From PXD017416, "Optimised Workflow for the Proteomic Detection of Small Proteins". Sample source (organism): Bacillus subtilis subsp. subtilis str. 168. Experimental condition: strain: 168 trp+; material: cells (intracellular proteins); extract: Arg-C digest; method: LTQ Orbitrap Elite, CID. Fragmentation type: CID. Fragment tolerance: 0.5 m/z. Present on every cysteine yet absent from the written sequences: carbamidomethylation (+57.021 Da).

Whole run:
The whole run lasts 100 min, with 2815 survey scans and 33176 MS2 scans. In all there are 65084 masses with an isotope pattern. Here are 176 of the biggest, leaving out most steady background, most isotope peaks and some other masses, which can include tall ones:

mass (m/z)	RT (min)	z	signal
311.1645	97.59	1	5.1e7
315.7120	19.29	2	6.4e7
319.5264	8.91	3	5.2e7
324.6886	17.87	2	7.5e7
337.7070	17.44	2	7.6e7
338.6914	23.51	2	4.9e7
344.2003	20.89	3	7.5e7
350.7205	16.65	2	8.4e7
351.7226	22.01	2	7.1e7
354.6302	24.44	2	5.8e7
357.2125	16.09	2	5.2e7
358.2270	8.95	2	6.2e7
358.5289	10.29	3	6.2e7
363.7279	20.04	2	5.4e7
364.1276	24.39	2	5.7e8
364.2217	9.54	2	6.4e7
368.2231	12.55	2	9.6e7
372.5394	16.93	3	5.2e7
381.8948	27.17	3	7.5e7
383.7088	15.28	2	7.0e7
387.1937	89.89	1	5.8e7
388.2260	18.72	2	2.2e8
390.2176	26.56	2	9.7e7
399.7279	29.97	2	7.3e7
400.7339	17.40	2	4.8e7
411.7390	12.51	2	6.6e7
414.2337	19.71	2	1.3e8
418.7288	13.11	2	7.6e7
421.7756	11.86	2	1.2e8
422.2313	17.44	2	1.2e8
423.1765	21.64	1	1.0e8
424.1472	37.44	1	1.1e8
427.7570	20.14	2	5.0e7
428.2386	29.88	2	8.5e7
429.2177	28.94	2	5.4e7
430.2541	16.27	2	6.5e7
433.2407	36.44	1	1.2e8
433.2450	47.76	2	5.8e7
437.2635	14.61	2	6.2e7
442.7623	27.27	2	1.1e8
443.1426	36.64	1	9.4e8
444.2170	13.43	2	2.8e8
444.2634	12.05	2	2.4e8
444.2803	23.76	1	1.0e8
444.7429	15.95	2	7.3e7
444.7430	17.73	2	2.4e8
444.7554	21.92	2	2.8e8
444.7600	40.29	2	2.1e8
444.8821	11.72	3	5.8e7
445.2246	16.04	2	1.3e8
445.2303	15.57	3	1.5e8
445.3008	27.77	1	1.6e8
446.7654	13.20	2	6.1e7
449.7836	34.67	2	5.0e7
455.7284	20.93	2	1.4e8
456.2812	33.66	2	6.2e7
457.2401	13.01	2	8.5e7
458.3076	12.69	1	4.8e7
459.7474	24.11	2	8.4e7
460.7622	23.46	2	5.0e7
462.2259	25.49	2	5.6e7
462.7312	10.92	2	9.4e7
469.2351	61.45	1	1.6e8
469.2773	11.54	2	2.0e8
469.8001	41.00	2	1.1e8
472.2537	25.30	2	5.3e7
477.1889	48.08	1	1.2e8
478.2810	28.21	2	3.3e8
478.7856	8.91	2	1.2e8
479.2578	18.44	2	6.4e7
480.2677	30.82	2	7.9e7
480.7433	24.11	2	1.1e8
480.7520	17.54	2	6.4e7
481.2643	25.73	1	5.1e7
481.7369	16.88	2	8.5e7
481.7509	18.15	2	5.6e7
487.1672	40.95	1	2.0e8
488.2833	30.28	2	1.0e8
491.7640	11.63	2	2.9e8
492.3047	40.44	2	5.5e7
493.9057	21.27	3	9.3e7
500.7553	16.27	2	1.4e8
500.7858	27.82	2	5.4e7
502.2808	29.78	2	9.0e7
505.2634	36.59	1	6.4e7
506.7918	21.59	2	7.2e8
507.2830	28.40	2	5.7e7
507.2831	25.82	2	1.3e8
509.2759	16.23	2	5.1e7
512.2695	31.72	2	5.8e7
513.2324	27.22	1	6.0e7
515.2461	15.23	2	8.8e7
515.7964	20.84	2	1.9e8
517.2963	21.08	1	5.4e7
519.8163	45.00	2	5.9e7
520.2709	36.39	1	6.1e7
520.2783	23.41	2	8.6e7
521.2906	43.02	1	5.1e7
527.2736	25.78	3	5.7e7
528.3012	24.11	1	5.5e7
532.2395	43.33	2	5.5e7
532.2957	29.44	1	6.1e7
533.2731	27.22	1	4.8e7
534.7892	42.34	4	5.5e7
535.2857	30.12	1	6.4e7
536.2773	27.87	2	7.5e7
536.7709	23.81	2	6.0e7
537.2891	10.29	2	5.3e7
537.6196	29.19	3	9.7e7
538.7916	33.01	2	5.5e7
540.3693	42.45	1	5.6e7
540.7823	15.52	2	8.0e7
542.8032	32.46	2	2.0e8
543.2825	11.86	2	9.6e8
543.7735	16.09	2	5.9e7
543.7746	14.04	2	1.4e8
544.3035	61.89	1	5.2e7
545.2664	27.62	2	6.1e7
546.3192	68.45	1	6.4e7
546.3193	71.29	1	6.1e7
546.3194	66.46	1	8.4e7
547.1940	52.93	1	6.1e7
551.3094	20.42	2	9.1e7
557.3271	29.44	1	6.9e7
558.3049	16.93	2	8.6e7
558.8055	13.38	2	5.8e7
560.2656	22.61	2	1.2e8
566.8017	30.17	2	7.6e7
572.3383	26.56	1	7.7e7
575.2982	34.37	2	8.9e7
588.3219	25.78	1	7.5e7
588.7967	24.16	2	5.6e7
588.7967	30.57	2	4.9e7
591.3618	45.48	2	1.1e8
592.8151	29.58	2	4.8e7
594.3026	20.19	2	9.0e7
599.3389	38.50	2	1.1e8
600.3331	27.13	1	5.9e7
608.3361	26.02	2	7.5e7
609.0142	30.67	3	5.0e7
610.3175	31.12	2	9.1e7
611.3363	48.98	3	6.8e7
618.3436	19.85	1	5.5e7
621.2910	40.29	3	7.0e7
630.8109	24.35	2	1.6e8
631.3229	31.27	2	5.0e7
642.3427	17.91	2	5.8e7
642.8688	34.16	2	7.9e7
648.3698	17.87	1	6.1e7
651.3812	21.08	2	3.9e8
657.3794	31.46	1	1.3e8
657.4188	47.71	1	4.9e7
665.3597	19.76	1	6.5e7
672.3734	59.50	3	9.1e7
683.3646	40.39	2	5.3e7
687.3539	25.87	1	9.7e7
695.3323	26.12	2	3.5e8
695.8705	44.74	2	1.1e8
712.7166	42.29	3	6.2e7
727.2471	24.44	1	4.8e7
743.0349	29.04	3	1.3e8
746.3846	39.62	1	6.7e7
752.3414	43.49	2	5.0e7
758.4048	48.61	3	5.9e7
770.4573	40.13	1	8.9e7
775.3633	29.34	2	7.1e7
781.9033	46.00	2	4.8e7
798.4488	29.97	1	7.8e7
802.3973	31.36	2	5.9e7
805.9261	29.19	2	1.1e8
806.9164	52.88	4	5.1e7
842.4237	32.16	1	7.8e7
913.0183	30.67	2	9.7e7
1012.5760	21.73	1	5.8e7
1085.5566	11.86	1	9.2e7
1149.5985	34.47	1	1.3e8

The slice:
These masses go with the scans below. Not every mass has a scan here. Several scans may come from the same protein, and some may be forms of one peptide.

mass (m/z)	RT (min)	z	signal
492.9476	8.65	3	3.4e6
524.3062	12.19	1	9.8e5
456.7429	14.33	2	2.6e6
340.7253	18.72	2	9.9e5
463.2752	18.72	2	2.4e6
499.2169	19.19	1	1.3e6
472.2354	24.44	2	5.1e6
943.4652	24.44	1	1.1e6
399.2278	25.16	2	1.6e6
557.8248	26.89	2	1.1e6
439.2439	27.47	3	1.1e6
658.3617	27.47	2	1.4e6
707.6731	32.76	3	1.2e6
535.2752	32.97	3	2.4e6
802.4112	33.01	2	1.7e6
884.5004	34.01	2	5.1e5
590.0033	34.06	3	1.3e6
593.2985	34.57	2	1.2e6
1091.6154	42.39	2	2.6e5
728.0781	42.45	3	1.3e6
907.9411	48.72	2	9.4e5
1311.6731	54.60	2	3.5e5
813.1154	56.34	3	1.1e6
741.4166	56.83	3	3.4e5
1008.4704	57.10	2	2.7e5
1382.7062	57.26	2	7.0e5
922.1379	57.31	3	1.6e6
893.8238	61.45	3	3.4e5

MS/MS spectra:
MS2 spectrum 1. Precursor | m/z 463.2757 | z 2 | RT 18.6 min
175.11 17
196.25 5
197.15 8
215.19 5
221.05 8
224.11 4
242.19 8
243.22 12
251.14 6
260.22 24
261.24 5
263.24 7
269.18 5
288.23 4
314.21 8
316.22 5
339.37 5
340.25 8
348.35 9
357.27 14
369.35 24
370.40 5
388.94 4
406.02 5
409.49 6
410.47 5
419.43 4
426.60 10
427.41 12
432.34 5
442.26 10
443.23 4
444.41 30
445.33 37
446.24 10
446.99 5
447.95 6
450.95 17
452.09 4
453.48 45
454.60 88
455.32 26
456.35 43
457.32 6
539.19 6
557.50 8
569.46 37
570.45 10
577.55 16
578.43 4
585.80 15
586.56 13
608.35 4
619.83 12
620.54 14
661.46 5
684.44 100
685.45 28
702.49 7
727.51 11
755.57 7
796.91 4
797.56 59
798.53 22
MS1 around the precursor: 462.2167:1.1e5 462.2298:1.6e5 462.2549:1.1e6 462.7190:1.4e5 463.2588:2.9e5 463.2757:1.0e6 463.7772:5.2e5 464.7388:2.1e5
Top candidate: KIDISPPR (prob. 0.99)
From: Flagellar motor switch phosphatase FliY (fliY, P24073)
Assignments: 175.11 -> y(1); 242.19 -> b(2); 339.37 -> b(3)-18; 340.25 -> b(3)-17; 357.27 -> b(3); 369.35 -> y(3); 370.40 -> y(3)+i; 454.60 -> precursor-18^2; 456.35 -> y(4); 457.32 -> y(4)+i; 557.50 -> b(5); 569.46 -> y(5); 570.45 -> y(5)+i; 684.44 -> y(6); 685.45 -> y(6)+i; 797.56 -> y(7); 798.53 -> y(7)+i

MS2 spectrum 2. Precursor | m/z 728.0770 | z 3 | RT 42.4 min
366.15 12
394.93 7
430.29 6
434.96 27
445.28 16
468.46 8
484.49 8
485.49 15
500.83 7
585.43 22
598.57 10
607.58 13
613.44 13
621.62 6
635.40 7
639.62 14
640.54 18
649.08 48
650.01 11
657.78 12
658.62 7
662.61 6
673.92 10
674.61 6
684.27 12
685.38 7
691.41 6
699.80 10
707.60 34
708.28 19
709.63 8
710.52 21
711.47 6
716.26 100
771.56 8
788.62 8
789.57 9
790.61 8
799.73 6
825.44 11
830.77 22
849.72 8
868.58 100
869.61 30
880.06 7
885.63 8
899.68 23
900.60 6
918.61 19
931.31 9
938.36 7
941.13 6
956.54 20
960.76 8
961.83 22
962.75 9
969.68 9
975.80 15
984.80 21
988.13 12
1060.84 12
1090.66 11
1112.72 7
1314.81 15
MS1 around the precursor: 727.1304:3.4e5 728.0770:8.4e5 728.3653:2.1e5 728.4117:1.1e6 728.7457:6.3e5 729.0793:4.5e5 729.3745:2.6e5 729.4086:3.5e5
Top candidate: STLLNQKVDITTPSVTVIPR (prob. 0.90)
From: Flagellar motor switch phosphatase FliY (fliY, P24073)
Assignments: 434.96 -> y(8)^2; 484.49 -> y(4); 485.49 -> y(9)^2; 585.43 -> y(5); 598.57 -> b(11)-18^2; 607.58 -> b(11)^2; 649.08 -> b(12)-18^2; 657.78 -> b(12)^2; 684.27 -> y(6); 685.38 -> y(6)+i; 699.80 -> y(13)^2; 771.56 -> y(7); 799.73 -> b(15)^2; 868.58 -> y(8); 869.61 -> y(8)+i; 899.68 -> b(17)^2; 941.13 -> y(17)^2; 956.54 -> b(18)^2; 969.68 -> y(9); 1112.72 -> b(10); 1314.81 -> b(12)

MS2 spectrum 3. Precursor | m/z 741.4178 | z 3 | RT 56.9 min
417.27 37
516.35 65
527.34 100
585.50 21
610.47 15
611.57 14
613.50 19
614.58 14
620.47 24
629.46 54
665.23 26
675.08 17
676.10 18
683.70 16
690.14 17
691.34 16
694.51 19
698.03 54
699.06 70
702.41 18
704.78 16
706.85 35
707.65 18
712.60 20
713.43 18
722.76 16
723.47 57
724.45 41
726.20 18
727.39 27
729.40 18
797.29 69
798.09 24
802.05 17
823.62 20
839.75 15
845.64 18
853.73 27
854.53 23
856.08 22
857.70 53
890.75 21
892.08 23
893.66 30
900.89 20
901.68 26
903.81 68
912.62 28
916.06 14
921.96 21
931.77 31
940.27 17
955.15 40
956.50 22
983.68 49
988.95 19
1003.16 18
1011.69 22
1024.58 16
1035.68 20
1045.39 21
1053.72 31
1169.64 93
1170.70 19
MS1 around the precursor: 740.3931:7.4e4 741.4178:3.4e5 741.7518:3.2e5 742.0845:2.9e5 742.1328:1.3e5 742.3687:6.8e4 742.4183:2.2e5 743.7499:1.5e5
Top candidate: SIIELDKLAGEPVDILVNQR (prob. 0.99)
From: Flagellar motor switch phosphatase FliY (fliY, P24073)
Assignments: 417.27 -> y(3); 516.35 -> y(4); 527.34 -> y(9)^2; 585.50 -> b(11)^2; 620.47 -> y(11)^2; 629.46 -> y(5); 683.70 -> b(13)^2; 712.60 -> y(13)^2 or y(19)^3; 797.29 -> b(15)^2; 857.70 -> y(7); 890.75 -> y(16)^2; 903.81 -> b(17)^2; 912.62 -> b(8); 955.15 -> y(17)^2; 956.50 -> y(8); 983.68 -> b(9); 1011.69 -> y(18)^2; 1024.58 -> b(19)^2; 1035.68 -> y(9)-18; 1053.72 -> y(9); 1169.64 -> b(11); 1170.70 -> b(11)+i

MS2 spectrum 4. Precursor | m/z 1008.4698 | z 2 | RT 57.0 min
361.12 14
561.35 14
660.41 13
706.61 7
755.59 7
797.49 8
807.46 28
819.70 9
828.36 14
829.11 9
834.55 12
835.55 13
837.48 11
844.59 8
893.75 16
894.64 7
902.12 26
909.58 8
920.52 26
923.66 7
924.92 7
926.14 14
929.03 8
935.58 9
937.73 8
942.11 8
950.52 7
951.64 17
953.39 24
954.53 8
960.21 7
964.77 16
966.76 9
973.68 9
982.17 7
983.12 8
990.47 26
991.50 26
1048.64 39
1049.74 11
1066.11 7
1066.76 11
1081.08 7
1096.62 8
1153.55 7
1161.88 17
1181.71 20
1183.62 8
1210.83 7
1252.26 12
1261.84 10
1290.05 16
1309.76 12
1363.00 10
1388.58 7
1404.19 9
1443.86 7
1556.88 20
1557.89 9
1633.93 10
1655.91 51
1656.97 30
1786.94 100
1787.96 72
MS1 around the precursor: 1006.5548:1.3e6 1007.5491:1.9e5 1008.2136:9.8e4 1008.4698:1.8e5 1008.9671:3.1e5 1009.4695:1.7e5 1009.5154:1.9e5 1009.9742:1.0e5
Top candidate: AGHITSDDGVLDFDIVMPN (prob. 0.99)
From: Organic hydroperoxide resistance protein OhrB (ohrB, P80242)
Assignments: 361.12 -> y(3); 797.49 -> b(8); 835.55 -> y(7); 935.58 -> b(10)-18 or y(17)-18^2; 950.52 -> y(8); 953.39 -> b(10); 954.53 -> b(10)+i; 1048.64 -> b(11)-18; 1049.74 -> b(11)-18+i; 1066.76 -> b(11); 1153.55 -> a(12); 1181.71 -> b(12); 1443.86 -> b(14); 1556.88 -> b(15); 1557.89 -> b(15)+i; 1655.91 -> b(16); 1656.97 -> b(16)+i; 1786.94 -> b(17); 1787.96 -> b(17)+i

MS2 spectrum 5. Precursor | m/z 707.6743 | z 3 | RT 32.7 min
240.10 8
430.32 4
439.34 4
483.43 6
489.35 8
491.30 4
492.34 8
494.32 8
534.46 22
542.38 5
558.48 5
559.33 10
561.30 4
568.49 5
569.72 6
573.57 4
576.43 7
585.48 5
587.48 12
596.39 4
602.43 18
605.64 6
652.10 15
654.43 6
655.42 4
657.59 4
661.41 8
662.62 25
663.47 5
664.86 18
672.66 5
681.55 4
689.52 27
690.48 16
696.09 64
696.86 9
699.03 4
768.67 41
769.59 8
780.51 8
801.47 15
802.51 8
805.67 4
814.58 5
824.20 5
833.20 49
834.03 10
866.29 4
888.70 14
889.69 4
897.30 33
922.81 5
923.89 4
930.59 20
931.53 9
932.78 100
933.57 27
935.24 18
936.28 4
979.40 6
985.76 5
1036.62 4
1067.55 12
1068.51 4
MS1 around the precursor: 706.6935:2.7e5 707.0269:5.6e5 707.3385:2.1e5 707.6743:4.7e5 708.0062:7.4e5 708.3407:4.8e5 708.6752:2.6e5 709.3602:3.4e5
Top candidate: EKAQELVNAAHEFCPYSK (prob. 0.99)
From: Organic hydroperoxide resistance protein OhrB (ohrB, P80242)
Assignments: 240.10 -> b(2)-18; 439.34 -> b(4)-18; 492.34 -> b(9)^2; 494.32 -> y(4); 534.46 -> y(8)^2; 587.48 -> b(11)-18^2; 605.64 -> y(10)^2; 652.10 -> b(12)-18^2; 654.43 -> y(5); 662.62 -> y(11)^2; 664.86 -> y(17)^3; 768.67 -> y(13)^2; 780.51 -> b(7)-18; 801.47 -> y(6); 802.51 -> y(6)+i; 814.58 -> b(14)^2; 833.20 -> y(14)^2; 897.30 -> y(15)^2; 930.59 -> y(7); 931.53 -> y(7)+i; 932.78 -> y(16)^2; 1036.62 -> b(10)-18; 1067.55 -> y(8); 1068.51 -> y(8)+i

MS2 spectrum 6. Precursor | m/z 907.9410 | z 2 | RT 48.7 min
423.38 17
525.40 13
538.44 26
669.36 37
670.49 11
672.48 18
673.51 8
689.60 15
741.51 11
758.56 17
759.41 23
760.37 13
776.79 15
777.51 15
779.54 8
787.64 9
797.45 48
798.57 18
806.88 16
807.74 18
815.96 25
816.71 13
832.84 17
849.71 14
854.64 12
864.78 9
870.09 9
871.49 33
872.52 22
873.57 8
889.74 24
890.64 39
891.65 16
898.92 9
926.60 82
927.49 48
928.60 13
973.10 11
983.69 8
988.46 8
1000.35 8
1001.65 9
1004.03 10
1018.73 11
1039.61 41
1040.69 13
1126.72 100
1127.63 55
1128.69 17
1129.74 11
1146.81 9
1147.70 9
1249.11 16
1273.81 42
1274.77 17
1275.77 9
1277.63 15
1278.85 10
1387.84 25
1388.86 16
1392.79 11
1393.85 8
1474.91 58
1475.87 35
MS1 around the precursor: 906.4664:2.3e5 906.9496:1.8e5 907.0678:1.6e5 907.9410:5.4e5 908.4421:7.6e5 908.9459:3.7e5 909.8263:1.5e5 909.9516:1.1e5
Top candidate: AIGVSNFSIEQMDTFR (prob. 0.99)
From: Aldo-keto reductase YhdN (yhdN, P80874)
Assignments: 423.38 -> y(3); 525.40 -> b(6)-17; 538.44 -> y(4); 669.36 -> y(5); 670.49 -> y(5)+i; 672.48 -> b(7)-17; 673.51 -> b(7)-17+i; 689.60 -> b(7); 758.56 -> b(8)-18; 779.54 -> y(6)-18; 787.64 -> y(13)^2; 797.45 -> y(6); 798.57 -> y(6)+i; 889.74 -> b(9); 898.92 -> precursor-18^2; 926.60 -> y(7); 927.49 -> y(7)+i; 1001.65 -> b(10)-17; 1018.73 -> b(10); 1039.61 -> y(8); 1040.69 -> y(8)+i; 1126.72 -> y(9); 1127.63 -> y(9)+i; 1146.81 -> b(11); 1273.81 -> y(10); 1274.77 -> y(10)+i; 1277.63 -> b(12); 1387.84 -> y(11); 1388.86 -> y(11)+i; 1392.79 -> b(13); 1393.85 -> b(13)+i; 1474.91 -> y(12); 1475.87 -> y(12)+i

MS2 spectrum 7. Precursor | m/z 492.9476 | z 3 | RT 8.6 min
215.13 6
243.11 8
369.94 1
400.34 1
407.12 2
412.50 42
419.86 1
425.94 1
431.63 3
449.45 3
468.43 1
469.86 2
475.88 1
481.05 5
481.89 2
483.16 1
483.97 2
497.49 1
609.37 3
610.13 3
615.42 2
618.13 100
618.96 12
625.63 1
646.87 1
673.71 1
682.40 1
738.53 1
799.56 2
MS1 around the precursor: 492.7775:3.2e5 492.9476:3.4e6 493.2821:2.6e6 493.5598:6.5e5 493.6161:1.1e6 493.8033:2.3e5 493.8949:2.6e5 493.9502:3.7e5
Top candidate: IEPKQQQQPPKR (prob. 0.99)
From: Flagellar motor switch phosphatase FliY (fliY, P24073)
Assignments: 215.13 -> a(2); 243.11 -> b(2); 412.50 -> y(10)^3; 618.13 -> y(10)^2

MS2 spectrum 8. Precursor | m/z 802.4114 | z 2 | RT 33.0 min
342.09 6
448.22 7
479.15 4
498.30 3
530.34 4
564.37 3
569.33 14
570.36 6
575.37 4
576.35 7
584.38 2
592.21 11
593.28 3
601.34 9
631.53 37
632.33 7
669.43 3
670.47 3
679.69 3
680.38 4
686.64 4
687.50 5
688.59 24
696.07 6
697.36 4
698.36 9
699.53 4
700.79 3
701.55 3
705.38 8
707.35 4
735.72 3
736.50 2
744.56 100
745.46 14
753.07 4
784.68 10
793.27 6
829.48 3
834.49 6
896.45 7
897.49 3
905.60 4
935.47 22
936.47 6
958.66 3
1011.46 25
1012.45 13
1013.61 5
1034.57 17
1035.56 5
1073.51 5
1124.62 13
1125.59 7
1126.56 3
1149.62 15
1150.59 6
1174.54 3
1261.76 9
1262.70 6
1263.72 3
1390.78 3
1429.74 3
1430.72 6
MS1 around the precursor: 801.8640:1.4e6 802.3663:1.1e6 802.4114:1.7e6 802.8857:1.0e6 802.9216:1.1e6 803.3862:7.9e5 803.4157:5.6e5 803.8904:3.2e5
Top candidate: VELLDVTEEKGTDR (prob. 0.99)
From: Flagellar motor switch phosphatase FliY (fliY, P24073)
Assignments: 342.09 -> b(3); 448.22 -> y(4); 575.37 -> y(10)^2; 576.35 -> y(5); 631.53 -> y(11)^2; 669.43 -> b(6); 688.59 -> y(12)^2; 705.38 -> y(6); 753.07 -> y(13)^2; 834.49 -> y(7); 935.47 -> y(8); 936.47 -> y(8)+i; 1034.57 -> y(9); 1035.56 -> y(9)+i; 1149.62 -> y(10); 1150.59 -> y(10)+i; 1429.74 -> b(13)

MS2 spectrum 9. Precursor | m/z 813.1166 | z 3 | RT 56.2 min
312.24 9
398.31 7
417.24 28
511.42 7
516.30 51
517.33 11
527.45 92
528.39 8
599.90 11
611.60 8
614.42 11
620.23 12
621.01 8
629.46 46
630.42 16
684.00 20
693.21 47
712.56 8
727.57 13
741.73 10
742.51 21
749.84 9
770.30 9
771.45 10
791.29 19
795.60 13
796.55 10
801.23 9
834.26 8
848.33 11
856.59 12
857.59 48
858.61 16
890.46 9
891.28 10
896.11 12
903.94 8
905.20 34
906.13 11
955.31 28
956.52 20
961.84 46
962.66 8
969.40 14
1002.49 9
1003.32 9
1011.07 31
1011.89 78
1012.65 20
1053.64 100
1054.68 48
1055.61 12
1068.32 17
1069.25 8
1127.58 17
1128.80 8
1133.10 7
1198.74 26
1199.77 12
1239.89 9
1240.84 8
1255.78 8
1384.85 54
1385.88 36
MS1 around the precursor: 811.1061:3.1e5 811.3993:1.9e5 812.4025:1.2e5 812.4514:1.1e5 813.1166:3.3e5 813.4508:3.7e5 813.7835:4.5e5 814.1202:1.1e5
Compared with scan 3, the neutral mass is about 215.10 Da heavier. Recurring here: scan 3's y(4), y(5), y(7), y(9), y(9)^2, y(16)^2, y(17)^2 and y(18)^2. Moved by the same mass, divided by the ion's charge: scan 3's b(8) to 1127.58 (b(11) here), b(9) to 1198.74 (b(12) here), b(11) to 1384.85 (b(14) here), b(11)^2 to 693.21 (b(14)^2 here), b(13)^2 to 791.29 (b(16)^2 here).
Top candidate: SAGSIIELDKLAGEPVDILVNQR (prob. 0.99)
From: Flagellar motor switch phosphatase FliY (fliY, P24073)
Assignments: 398.31 -> b(5)-18; 417.24 -> y(3); 511.42 -> b(6)-18; 516.30 -> y(4); 517.33 -> y(4)+i; 527.45 -> y(9)^2; 599.90 -> b(12)^2; 629.46 -> y(5); 684.00 -> b(14)-18^2; 693.21 -> b(14)^2; 712.56 -> y(13)^2 or y(19)^3; 741.73 -> b(15)^2 or y(20)^3; 742.51 -> y(6); 771.45 -> b(8); 791.29 -> b(16)^2; 834.26 -> y(15)^2; 857.59 -> y(7); 858.61 -> y(7)+i; 890.46 -> y(16)^2; 896.11 -> b(18)-18^2; 905.20 -> b(18)^2; 955.31 -> y(17)^2; 961.84 -> b(19)^2; 1011.07 -> b(20)^2; 1011.89 -> y(18)^2; 1053.64 -> y(9); 1054.68 -> y(9)+i; 1068.32 -> y(19)^2 or b(21)^2; 1127.58 -> b(11); 1198.74 -> b(12); 1199.77 -> b(12)+i; 1255.78 -> b(13); 1384.85 -> b(14); 1385.88 -> b(14)+i

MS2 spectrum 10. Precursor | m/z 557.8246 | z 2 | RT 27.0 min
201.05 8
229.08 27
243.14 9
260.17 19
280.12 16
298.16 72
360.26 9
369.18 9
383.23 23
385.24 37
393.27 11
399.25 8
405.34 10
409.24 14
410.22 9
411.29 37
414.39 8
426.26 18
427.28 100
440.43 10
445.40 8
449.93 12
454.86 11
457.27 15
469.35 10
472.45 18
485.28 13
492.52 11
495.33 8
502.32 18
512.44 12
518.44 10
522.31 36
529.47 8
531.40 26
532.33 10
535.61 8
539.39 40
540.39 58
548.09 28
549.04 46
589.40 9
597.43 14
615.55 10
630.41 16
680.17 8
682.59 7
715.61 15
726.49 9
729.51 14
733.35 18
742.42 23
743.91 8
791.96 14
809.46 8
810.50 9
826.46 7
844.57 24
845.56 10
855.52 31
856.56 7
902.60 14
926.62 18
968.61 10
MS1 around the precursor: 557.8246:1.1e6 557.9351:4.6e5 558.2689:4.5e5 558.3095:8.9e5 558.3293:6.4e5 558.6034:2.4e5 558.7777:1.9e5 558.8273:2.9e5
Top candidate: GNVDVKLELK (prob. 0.99)
From: Organic hydroperoxide resistance protein OhrB (ohrB, P80242)
Assignments: 243.14 -> a(3) or y(2)-17; 260.17 -> y(2); 369.18 -> b(4)-17; 457.27 -> a(5); 472.45 -> y(8)^2; 485.28 -> b(5); 502.32 -> y(4); 529.47 -> y(9)^2; 549.04 -> precursor-18^2; 630.41 -> y(5); 726.49 -> b(7); 729.51 -> y(6); 826.46 -> y(7)-18; 844.57 -> y(7); 845.56 -> y(7)+i; 855.52 -> b(8); 856.56 -> b(8)+i; 968.61 -> b(9)

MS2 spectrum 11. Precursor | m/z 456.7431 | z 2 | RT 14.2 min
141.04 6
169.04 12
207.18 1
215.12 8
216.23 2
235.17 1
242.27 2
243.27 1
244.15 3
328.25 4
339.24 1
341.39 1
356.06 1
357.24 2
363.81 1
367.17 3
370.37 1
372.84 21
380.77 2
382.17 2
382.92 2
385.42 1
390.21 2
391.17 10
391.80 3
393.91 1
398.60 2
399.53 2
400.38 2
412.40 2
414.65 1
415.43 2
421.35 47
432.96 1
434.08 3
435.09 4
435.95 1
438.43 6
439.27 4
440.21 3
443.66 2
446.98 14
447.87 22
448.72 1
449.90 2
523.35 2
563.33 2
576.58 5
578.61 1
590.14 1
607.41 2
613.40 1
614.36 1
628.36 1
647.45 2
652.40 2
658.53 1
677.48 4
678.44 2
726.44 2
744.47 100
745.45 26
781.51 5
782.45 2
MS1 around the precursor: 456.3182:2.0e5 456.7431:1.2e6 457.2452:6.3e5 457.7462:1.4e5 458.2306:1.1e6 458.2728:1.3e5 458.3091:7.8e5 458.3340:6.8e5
Top candidate: APPTREEI (prob. 0.99)
From: Aldo-keto reductase YhdN (yhdN, P80874)
Assignments: 141.04 -> a(2); 169.04 -> b(2); 367.17 -> b(4); 372.84 -> y(6)^2; 391.17 -> b(7)^2; 421.35 -> y(7)^2; 447.87 -> precursor-18^2; 647.45 -> y(5); 652.40 -> b(6); 744.47 -> y(6); 745.45 -> y(6)+i; 781.51 -> b(7); 782.45 -> b(7)+i

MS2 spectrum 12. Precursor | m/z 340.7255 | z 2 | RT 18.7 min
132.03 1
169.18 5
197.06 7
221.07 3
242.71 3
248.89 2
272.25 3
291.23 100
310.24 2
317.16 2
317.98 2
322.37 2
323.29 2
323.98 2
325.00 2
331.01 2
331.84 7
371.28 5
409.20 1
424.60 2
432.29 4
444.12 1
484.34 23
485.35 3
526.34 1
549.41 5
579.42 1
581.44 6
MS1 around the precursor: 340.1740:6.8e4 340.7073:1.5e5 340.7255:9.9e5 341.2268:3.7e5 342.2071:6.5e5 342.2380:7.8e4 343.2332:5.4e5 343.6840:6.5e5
Top candidate: no confident match

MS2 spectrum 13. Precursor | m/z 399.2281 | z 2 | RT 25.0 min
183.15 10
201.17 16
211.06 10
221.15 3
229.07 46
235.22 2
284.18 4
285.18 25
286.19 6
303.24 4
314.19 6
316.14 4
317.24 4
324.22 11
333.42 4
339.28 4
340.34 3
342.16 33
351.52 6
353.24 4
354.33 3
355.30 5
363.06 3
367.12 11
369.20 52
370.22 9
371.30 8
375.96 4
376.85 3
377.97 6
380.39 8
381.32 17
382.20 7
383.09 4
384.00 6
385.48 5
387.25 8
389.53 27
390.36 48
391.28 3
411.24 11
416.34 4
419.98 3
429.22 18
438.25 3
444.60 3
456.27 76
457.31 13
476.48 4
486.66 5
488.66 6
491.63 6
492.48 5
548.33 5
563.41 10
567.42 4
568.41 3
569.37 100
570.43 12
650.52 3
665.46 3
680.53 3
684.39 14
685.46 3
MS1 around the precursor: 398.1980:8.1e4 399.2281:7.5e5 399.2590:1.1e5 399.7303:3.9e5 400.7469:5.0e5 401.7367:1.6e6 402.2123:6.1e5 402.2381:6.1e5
Against scan 1, the neutral mass is about 128.10 Da lighter. Recurring here: that scan's y(3), y(4), y(5) and y(6). Shifted by that mass: scan 1's b(3) to 229.07 (b(2) here), b(5) to 429.22 (b(4) here).
Top candidate: IDISPPR (prob. 0.95)
From: Flagellar motor switch phosphatase FliY (fliY, P24073)
Assignments: 201.17 -> a(2); 211.06 -> b(2)-18; 229.07 -> b(2); 285.18 -> y(5)^2; 314.19 -> a(3); 324.22 -> b(3)-18; 342.16 -> b(3); 369.20 -> y(3); 370.22 -> y(3)+i; 390.36 -> precursor-18^2; 411.24 -> b(4)-18; 429.22 -> b(4); 438.25 -> y(4)-18; 456.27 -> y(4); 457.31 -> y(4)+i; 569.37 -> y(5); 570.43 -> y(5)+i; 684.39 -> y(6); 685.46 -> y(6)+i

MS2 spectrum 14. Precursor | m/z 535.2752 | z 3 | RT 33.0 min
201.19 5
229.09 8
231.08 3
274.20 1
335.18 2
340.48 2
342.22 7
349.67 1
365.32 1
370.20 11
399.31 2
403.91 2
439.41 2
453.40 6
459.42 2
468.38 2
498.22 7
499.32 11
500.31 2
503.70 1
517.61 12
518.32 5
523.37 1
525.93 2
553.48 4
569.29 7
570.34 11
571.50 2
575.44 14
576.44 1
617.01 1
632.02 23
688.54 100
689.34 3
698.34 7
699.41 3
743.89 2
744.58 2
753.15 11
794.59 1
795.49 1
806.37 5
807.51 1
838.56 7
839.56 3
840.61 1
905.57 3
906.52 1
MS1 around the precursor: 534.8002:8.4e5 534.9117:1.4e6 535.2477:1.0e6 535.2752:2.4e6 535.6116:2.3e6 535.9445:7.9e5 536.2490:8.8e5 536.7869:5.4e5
The same neutral mass as scan 8, at another charge and at about the same time. The peaks in common include scan 8's b(3), y(10)^2, y(11)^2, y(12)^2 and y(13)^2.
Top candidate: VELLDVTEEKGTDR (prob. 0.98)
From: Flagellar motor switch phosphatase FliY (fliY, P24073)
Assignments: 201.19 -> a(2); 229.09 -> b(2); 342.22 -> b(3); 468.38 -> y(8)^2; 517.61 -> y(9)^2; 570.34 -> b(5); 571.50 -> b(5)+i; 575.44 -> y(10)^2; 632.02 -> y(11)^2; 688.54 -> y(12)^2; 753.15 -> y(13)^2

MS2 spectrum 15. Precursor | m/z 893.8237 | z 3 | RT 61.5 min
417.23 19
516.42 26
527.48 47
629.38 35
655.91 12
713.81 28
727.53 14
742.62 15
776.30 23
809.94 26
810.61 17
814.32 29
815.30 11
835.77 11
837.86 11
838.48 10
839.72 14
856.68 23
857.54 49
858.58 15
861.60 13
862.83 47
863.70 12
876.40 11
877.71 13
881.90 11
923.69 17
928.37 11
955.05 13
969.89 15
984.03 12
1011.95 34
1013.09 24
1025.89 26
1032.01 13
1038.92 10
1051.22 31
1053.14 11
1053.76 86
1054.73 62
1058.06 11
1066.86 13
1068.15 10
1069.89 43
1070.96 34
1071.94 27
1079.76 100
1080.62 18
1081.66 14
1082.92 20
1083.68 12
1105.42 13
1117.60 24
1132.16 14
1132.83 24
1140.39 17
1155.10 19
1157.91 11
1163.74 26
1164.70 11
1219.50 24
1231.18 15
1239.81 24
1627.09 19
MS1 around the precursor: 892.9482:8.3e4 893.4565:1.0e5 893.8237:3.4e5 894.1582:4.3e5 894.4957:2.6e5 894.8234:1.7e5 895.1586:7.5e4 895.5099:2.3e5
Relative to scan 9, this peptide measures about 242.12 Da heavier. Shared peaks include scan 9's y(4), y(5), y(6), y(7), y(9), y(9)^2, y(17)^2 and y(18)^2. Moved by the same mass, divided by the ion's charge: scan 9's b(14) to 1627.09 (b(16) here), b(14)^2 to 814.32 (b(16)^2 here), b(19)^2 to 1082.92 (b(21)^2 here), b(20)^2 to 1132.16 (b(22)^2 here).
Top candidate: ELSAGSIIELDKLAGEPVDILVNQR (prob. 0.99)
From: Flagellar motor switch phosphatase FliY (fliY, P24073)
Assignments: 417.23 -> y(3); 516.42 -> y(4); 527.48 -> y(9)^2; 629.38 -> y(5); 655.91 -> y(12)^2; 742.62 -> y(6); 814.32 -> b(16)^2; 857.54 -> y(7); 858.58 -> y(7)+i; 862.83 -> b(17)^2; 955.05 -> y(17)^2; 969.89 -> b(19)^2; 1011.95 -> y(18)^2; 1053.76 -> y(9); 1054.73 -> y(9)+i; 1068.15 -> y(19)^2; 1082.92 -> b(21)^2; 1132.16 -> b(22)^2; 1140.39 -> y(21)^2; 1219.50 -> y(23)^2; 1239.81 -> y(11); 1627.09 -> b(16)

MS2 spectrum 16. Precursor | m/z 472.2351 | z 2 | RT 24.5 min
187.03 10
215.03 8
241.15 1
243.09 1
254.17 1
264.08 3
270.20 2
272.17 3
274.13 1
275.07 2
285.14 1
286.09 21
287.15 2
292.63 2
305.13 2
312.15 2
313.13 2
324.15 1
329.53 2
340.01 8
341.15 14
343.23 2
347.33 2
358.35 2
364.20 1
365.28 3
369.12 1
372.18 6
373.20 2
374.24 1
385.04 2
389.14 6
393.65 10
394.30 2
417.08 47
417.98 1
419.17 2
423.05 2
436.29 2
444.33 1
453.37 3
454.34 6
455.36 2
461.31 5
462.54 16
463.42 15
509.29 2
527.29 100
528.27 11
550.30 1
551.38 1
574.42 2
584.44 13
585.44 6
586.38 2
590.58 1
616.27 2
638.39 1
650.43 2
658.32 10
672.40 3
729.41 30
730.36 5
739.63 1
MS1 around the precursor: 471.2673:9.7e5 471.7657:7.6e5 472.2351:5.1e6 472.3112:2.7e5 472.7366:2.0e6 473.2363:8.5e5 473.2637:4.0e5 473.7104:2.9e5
Top candidate: DVAMPGTPR (prob. 0.98)
From: Organic hydroperoxide resistance protein OhrA (ohrA, O34762)
Assignments: 187.03 -> a(2); 215.03 -> b(2); 272.17 -> y(2); 286.09 -> b(3); 365.28 -> y(7)^2; 373.20 -> y(3); 389.14 -> a(4); 417.08 -> b(4); 417.98 -> b(4)+i; 509.29 -> y(5)-18; 527.29 -> y(5); 528.27 -> y(5)+i; 658.32 -> y(6); 672.40 -> b(7); 729.41 -> y(7); 730.36 -> y(7)+i

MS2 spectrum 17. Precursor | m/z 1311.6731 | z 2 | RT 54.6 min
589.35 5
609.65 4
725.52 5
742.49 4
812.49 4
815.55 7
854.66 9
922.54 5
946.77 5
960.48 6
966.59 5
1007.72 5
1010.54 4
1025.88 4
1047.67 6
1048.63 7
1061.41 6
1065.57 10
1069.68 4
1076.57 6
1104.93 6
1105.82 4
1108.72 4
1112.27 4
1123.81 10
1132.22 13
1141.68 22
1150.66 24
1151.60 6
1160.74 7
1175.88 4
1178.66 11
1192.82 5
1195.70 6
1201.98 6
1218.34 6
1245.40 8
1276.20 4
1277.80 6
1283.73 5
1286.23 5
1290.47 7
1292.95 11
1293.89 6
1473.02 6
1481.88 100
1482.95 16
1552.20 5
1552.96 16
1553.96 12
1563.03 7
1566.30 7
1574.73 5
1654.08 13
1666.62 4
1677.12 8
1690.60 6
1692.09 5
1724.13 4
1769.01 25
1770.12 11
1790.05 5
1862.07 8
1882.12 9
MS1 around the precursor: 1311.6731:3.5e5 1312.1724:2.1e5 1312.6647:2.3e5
Top candidate: LDQGITLIDTAPAYGFGQSEEIVGK (prob. 0.90)
From: Aldo-keto reductase YhdN (yhdN, P80874)
Assignments: 854.66 -> b(8); 946.77 -> y(9); 1123.81 -> b(11)-18; 1141.68 -> b(11); 1150.66 -> y(11); 1151.60 -> y(11)+i; 1292.95 -> b(13)-17; 1293.89 -> b(13)-17+i; 1473.02 -> b(14); 1481.88 -> y(14); 1482.95 -> y(14)+i; 1552.96 -> y(15); 1553.96 -> y(15)+i; 1654.08 -> y(16); 1677.12 -> b(16); 1769.01 -> y(17); 1770.12 -> y(17)+i; 1862.07 -> b(18); 1882.12 -> y(18)

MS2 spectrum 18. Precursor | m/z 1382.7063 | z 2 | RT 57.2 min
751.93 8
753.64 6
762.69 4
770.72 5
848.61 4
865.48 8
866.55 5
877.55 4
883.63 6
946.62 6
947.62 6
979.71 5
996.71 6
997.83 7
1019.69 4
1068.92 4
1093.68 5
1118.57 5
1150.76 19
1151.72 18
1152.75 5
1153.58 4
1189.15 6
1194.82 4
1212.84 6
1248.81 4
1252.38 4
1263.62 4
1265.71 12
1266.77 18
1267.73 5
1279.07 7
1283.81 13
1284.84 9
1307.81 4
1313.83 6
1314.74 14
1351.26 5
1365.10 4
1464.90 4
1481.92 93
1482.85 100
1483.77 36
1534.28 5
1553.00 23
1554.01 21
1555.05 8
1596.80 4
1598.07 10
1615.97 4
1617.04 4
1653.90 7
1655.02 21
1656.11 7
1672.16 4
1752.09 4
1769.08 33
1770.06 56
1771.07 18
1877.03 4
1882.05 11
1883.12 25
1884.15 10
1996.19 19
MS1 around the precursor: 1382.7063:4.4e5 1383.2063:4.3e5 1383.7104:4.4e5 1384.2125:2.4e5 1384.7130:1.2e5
Compared with scan 17, the neutral mass is about 142.07 Da heavier. The peaks in common include scan 17's y(9), y(11), y(14), y(15), y(17) and y(18). Moved by the same mass: that scan's b(8) to 996.71 (b(10) here), b(11) to 1283.81 (b(13) here).
Top candidate: AALDQGITLIDTAPAYGFGQSEEIVGK (prob. 0.90)
From: Aldo-keto reductase YhdN (yhdN, P80874)
Assignments: 753.64 -> b(8)-17; 883.63 -> b(9); 946.62 -> y(9); 979.71 -> b(10)-17; 996.71 -> b(10); 1150.76 -> y(11); 1194.82 -> b(12)-18; 1212.84 -> b(12); 1265.71 -> b(13)-18; 1266.77 -> b(13)-17; 1267.73 -> b(13)-17+i; 1283.81 -> b(13); 1284.84 -> b(13)+i; 1313.83 -> y(12); 1464.90 -> y(14)-17; 1481.92 -> y(14); 1482.85 -> y(14)+i; 1553.00 -> y(15); 1554.01 -> y(15)+i; 1598.07 -> b(16)-17; 1655.02 -> b(17)-17; 1656.11 -> b(17)-17+i; 1672.16 -> b(17); 1769.08 -> y(17); 1882.05 -> y(18)

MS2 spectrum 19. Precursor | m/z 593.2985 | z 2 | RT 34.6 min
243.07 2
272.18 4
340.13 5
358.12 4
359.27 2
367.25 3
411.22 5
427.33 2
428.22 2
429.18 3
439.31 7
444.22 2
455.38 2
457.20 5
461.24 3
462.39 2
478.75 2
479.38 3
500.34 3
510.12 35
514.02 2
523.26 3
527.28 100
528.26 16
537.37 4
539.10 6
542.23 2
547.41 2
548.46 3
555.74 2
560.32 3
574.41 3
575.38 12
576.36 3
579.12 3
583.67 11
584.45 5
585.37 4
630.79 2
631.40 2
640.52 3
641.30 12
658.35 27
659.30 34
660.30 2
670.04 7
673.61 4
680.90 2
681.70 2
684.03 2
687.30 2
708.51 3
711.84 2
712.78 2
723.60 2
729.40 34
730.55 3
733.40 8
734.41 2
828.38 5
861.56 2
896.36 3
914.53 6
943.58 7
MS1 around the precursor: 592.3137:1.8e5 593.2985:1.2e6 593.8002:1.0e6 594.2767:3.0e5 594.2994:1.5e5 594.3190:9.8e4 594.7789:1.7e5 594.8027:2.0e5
Compared with scan 16, the neutral mass is about 242.13 Da heavier. The peaks in common include that scan's y(2), y(5), y(6) and y(7). Moved by the same mass: that scan's b(2) to 457.20 (b(4) here), b(4) to 659.30 (b(6) here), b(7) to 914.53 (b(9) here).
Top candidate: ELDVAMPGTPR (prob. 0.99)
From: Organic hydroperoxide resistance protein OhrA (ohrA, O34762)
Assignments: 272.18 -> y(2); 340.13 -> b(3)-18; 358.12 -> b(3); 429.18 -> a(4); 439.31 -> b(4)-18; 457.20 -> b(4); 527.28 -> y(5); 641.30 -> b(6)-18 or y(6)-17; 658.35 -> y(6); 659.30 -> b(6); 660.30 -> b(6)+i; 729.40 -> y(7); 730.55 -> y(7)+i; 828.38 -> y(8); 896.36 -> b(9)-18; 914.53 -> b(9)

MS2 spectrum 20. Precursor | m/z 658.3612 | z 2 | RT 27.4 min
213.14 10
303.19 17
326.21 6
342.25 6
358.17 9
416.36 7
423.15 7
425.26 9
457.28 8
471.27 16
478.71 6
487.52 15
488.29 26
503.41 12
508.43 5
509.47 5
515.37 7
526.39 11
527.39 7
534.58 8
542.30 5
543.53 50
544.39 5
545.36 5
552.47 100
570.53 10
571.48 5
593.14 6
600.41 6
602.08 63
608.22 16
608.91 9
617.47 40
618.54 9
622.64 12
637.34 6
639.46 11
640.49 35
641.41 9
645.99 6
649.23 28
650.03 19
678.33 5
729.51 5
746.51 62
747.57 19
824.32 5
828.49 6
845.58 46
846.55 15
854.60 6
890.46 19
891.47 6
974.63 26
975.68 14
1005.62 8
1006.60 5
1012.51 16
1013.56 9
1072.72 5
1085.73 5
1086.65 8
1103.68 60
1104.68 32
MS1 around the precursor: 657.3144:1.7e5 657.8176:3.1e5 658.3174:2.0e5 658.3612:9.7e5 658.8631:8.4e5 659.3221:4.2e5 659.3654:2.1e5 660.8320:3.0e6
Top candidate: IVEEVENSLKR (prob. 0.99)
From: Aldo-keto reductase YhdN (yhdN, P80874)
Assignments: 213.14 -> b(2); 303.19 -> y(2); 342.25 -> b(3); 416.36 -> y(3); 471.27 -> b(4); 503.41 -> y(4); 543.53 -> y(9)-18^2; 552.47 -> y(9)^2; 570.53 -> b(5); 600.41 -> y(5)-17; 602.08 -> y(10)^2; 617.47 -> y(5); 618.54 -> y(5)+i; 729.51 -> y(6)-17; 746.51 -> y(6); 747.57 -> y(6)+i; 828.49 -> y(7)-17; 845.58 -> y(7); 846.55 -> y(7)+i; 974.63 -> y(8); 975.68 -> y(8)+i; 1085.73 -> y(9)-18; 1086.65 -> y(9)-17; 1103.68 -> y(9); 1104.68 -> y(9)+i

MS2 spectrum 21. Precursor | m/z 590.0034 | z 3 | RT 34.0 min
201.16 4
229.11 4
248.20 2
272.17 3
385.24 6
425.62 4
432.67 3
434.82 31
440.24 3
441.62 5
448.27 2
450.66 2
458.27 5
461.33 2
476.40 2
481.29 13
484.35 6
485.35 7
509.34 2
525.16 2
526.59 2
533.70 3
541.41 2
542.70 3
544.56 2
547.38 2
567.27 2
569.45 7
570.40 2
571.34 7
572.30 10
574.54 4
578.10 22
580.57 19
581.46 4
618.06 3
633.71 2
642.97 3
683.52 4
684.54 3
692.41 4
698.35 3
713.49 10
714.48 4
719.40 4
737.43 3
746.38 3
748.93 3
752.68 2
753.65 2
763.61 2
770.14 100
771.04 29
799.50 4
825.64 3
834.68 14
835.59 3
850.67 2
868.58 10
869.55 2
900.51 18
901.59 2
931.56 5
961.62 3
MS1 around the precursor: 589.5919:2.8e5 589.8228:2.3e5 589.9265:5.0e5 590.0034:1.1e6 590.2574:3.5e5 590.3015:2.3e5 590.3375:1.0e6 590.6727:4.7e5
Relative to scan 2, the neutral mass is about 414.22 Da lighter. Recurring here: scan 2's y(4), y(8), y(8)^2 and y(9)^2. Moved by the same mass, divided by the ion's charge: that scan's b(10) to 698.35 (b(6) here), b(12) to 900.51 (b(8) here), b(17)^2 to 692.41 (b(13)^2 here), b(18)^2 to 748.93 (b(14)^2 here).
Top candidate: NQKVDITTPSVTVIPR (prob. 0.99)
From: Flagellar motor switch phosphatase FliY (fliY, P24073)
Assignments: 272.17 -> y(2); 385.24 -> y(3); 434.82 -> y(8)^2; 484.35 -> y(4); 485.35 -> y(9)^2; 642.97 -> b(12)^2; 692.41 -> b(13)^2; 698.35 -> b(6); 748.93 -> b(14)^2; 763.61 -> y(14)^2; 799.50 -> b(7); 868.58 -> y(8); 869.55 -> y(8)+i; 900.51 -> b(8); 901.59 -> b(8)+i

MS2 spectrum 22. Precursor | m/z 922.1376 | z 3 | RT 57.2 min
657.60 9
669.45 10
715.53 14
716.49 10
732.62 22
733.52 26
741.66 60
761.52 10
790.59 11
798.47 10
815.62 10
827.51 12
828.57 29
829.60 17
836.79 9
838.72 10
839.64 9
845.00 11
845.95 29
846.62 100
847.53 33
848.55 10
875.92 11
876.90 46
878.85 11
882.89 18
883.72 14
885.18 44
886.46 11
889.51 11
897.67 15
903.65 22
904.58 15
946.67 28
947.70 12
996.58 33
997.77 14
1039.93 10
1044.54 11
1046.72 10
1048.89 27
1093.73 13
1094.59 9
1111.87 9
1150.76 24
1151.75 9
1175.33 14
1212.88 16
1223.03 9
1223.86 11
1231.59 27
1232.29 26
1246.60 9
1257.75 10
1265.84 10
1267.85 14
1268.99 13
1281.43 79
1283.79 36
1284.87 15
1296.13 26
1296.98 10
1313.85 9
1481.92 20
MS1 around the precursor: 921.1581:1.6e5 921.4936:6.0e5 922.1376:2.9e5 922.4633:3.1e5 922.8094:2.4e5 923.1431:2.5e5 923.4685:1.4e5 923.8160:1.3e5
The same neutral mass as scan 18, at another charge and at about the same time. Shared peaks include that scan's b(12), b(13), y(9), y(11), y(12) and y(14).
Top candidate: AALDQGITLIDTAPAYGFGQSEEIVGK (prob. 0.99)
From: Aldo-keto reductase YhdN (yhdN, P80874)
Assignments: 657.60 -> y(12)^2 or y(6)-17; 669.45 -> b(7); 741.66 -> y(14)^2; 761.52 -> y(7); 827.51 -> y(16)^2 or b(17)-18^2; 836.79 -> b(17)^2; 885.18 -> y(17)^2; 889.51 -> y(8); 946.67 -> y(9); 947.70 -> y(9)+i; 1048.89 -> y(20)^2; 1093.73 -> y(10); 1094.59 -> y(10)+i; 1150.76 -> y(11); 1151.75 -> y(11)+i; 1175.33 -> b(23)^2; 1212.88 -> b(12); 1265.84 -> b(13)-18; 1281.43 -> b(25)^2; 1283.79 -> b(13); 1284.87 -> b(13)+i; 1313.85 -> y(12); 1481.92 -> y(14)

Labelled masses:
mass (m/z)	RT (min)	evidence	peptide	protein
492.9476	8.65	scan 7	IEPKQQQQPPKR	fliY
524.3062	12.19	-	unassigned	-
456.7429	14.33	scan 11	APPTREEI	yhdN
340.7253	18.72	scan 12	unassigned	-
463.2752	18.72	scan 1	KIDISPPR	fliY
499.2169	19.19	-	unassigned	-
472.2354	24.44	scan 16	DVAMPGTPR	ohrA
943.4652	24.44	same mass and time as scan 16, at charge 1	DVAMPGTPR	ohrA
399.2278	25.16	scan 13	IDISPPR	fliY
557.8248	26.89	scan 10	GNVDVKLELK	ohrB
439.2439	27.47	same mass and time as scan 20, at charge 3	IVEEVENSLKR	yhdN
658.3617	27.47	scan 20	IVEEVENSLKR	yhdN
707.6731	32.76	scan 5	EKAQELVNAAHEFCPYSK	ohrB
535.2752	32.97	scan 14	VELLDVTEEKGTDR	fliY
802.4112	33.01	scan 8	VELLDVTEEKGTDR	fliY
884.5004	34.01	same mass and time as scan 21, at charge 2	NQKVDITTPSVTVIPR	fliY
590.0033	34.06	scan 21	NQKVDITTPSVTVIPR	fliY
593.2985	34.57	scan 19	ELDVAMPGTPR	ohrA
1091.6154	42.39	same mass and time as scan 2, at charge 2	STLLNQKVDITTPSVTVIPR	fliY
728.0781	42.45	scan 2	STLLNQKVDITTPSVTVIPR	fliY
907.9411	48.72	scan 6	AIGVSNFSIEQMDTFR	yhdN
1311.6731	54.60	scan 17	LDQGITLIDTAPAYGFGQSEEIVGK	yhdN
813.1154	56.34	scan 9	SAGSIIELDKLAGEPVDILVNQR	fliY
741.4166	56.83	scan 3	SIIELDKLAGEPVDILVNQR	fliY
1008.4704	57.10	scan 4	AGHITSDDGVLDFDIVMPN	ohrB
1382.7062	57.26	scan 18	AALDQGITLIDTAPAYGFGQSEEIVGK	yhdN
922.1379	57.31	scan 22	AALDQGITLIDTAPAYGFGQSEEIVGK	yhdN
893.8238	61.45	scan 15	ELSAGSIIELDKLAGEPVDILVNQR	fliY

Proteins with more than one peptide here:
- Scans 1, 2, 3, 7, 8, 9, 13, 14, 15 and 21: 9 peptides of Flagellar motor switch phosphatase FliY (fliY, P24073). These scans cover residues 57-76, 160-181, 252-263 and 322-346 of its 378 residues.
- Scans 4, 5 and 10: 3 peptides of Organic hydroperoxide resistance protein OhrB (ohrB, P80242). These scans cover residues 15-33, 106-123 and 127-136 of its 136 residues.
- Scans 6, 11, 17, 18, 20 and 22: 5 peptides of Aldo-keto reductase YhdN (yhdN, P80874). These scans cover residues 42-68, 103-113, 151-166 and 324-331 of its 331 residues.
- Scans 16 and 19: 2 peptides of Organic hydroperoxide resistance protein OhrA (ohrA, O34762). These scans cover residues 28-38 of its 141 residues.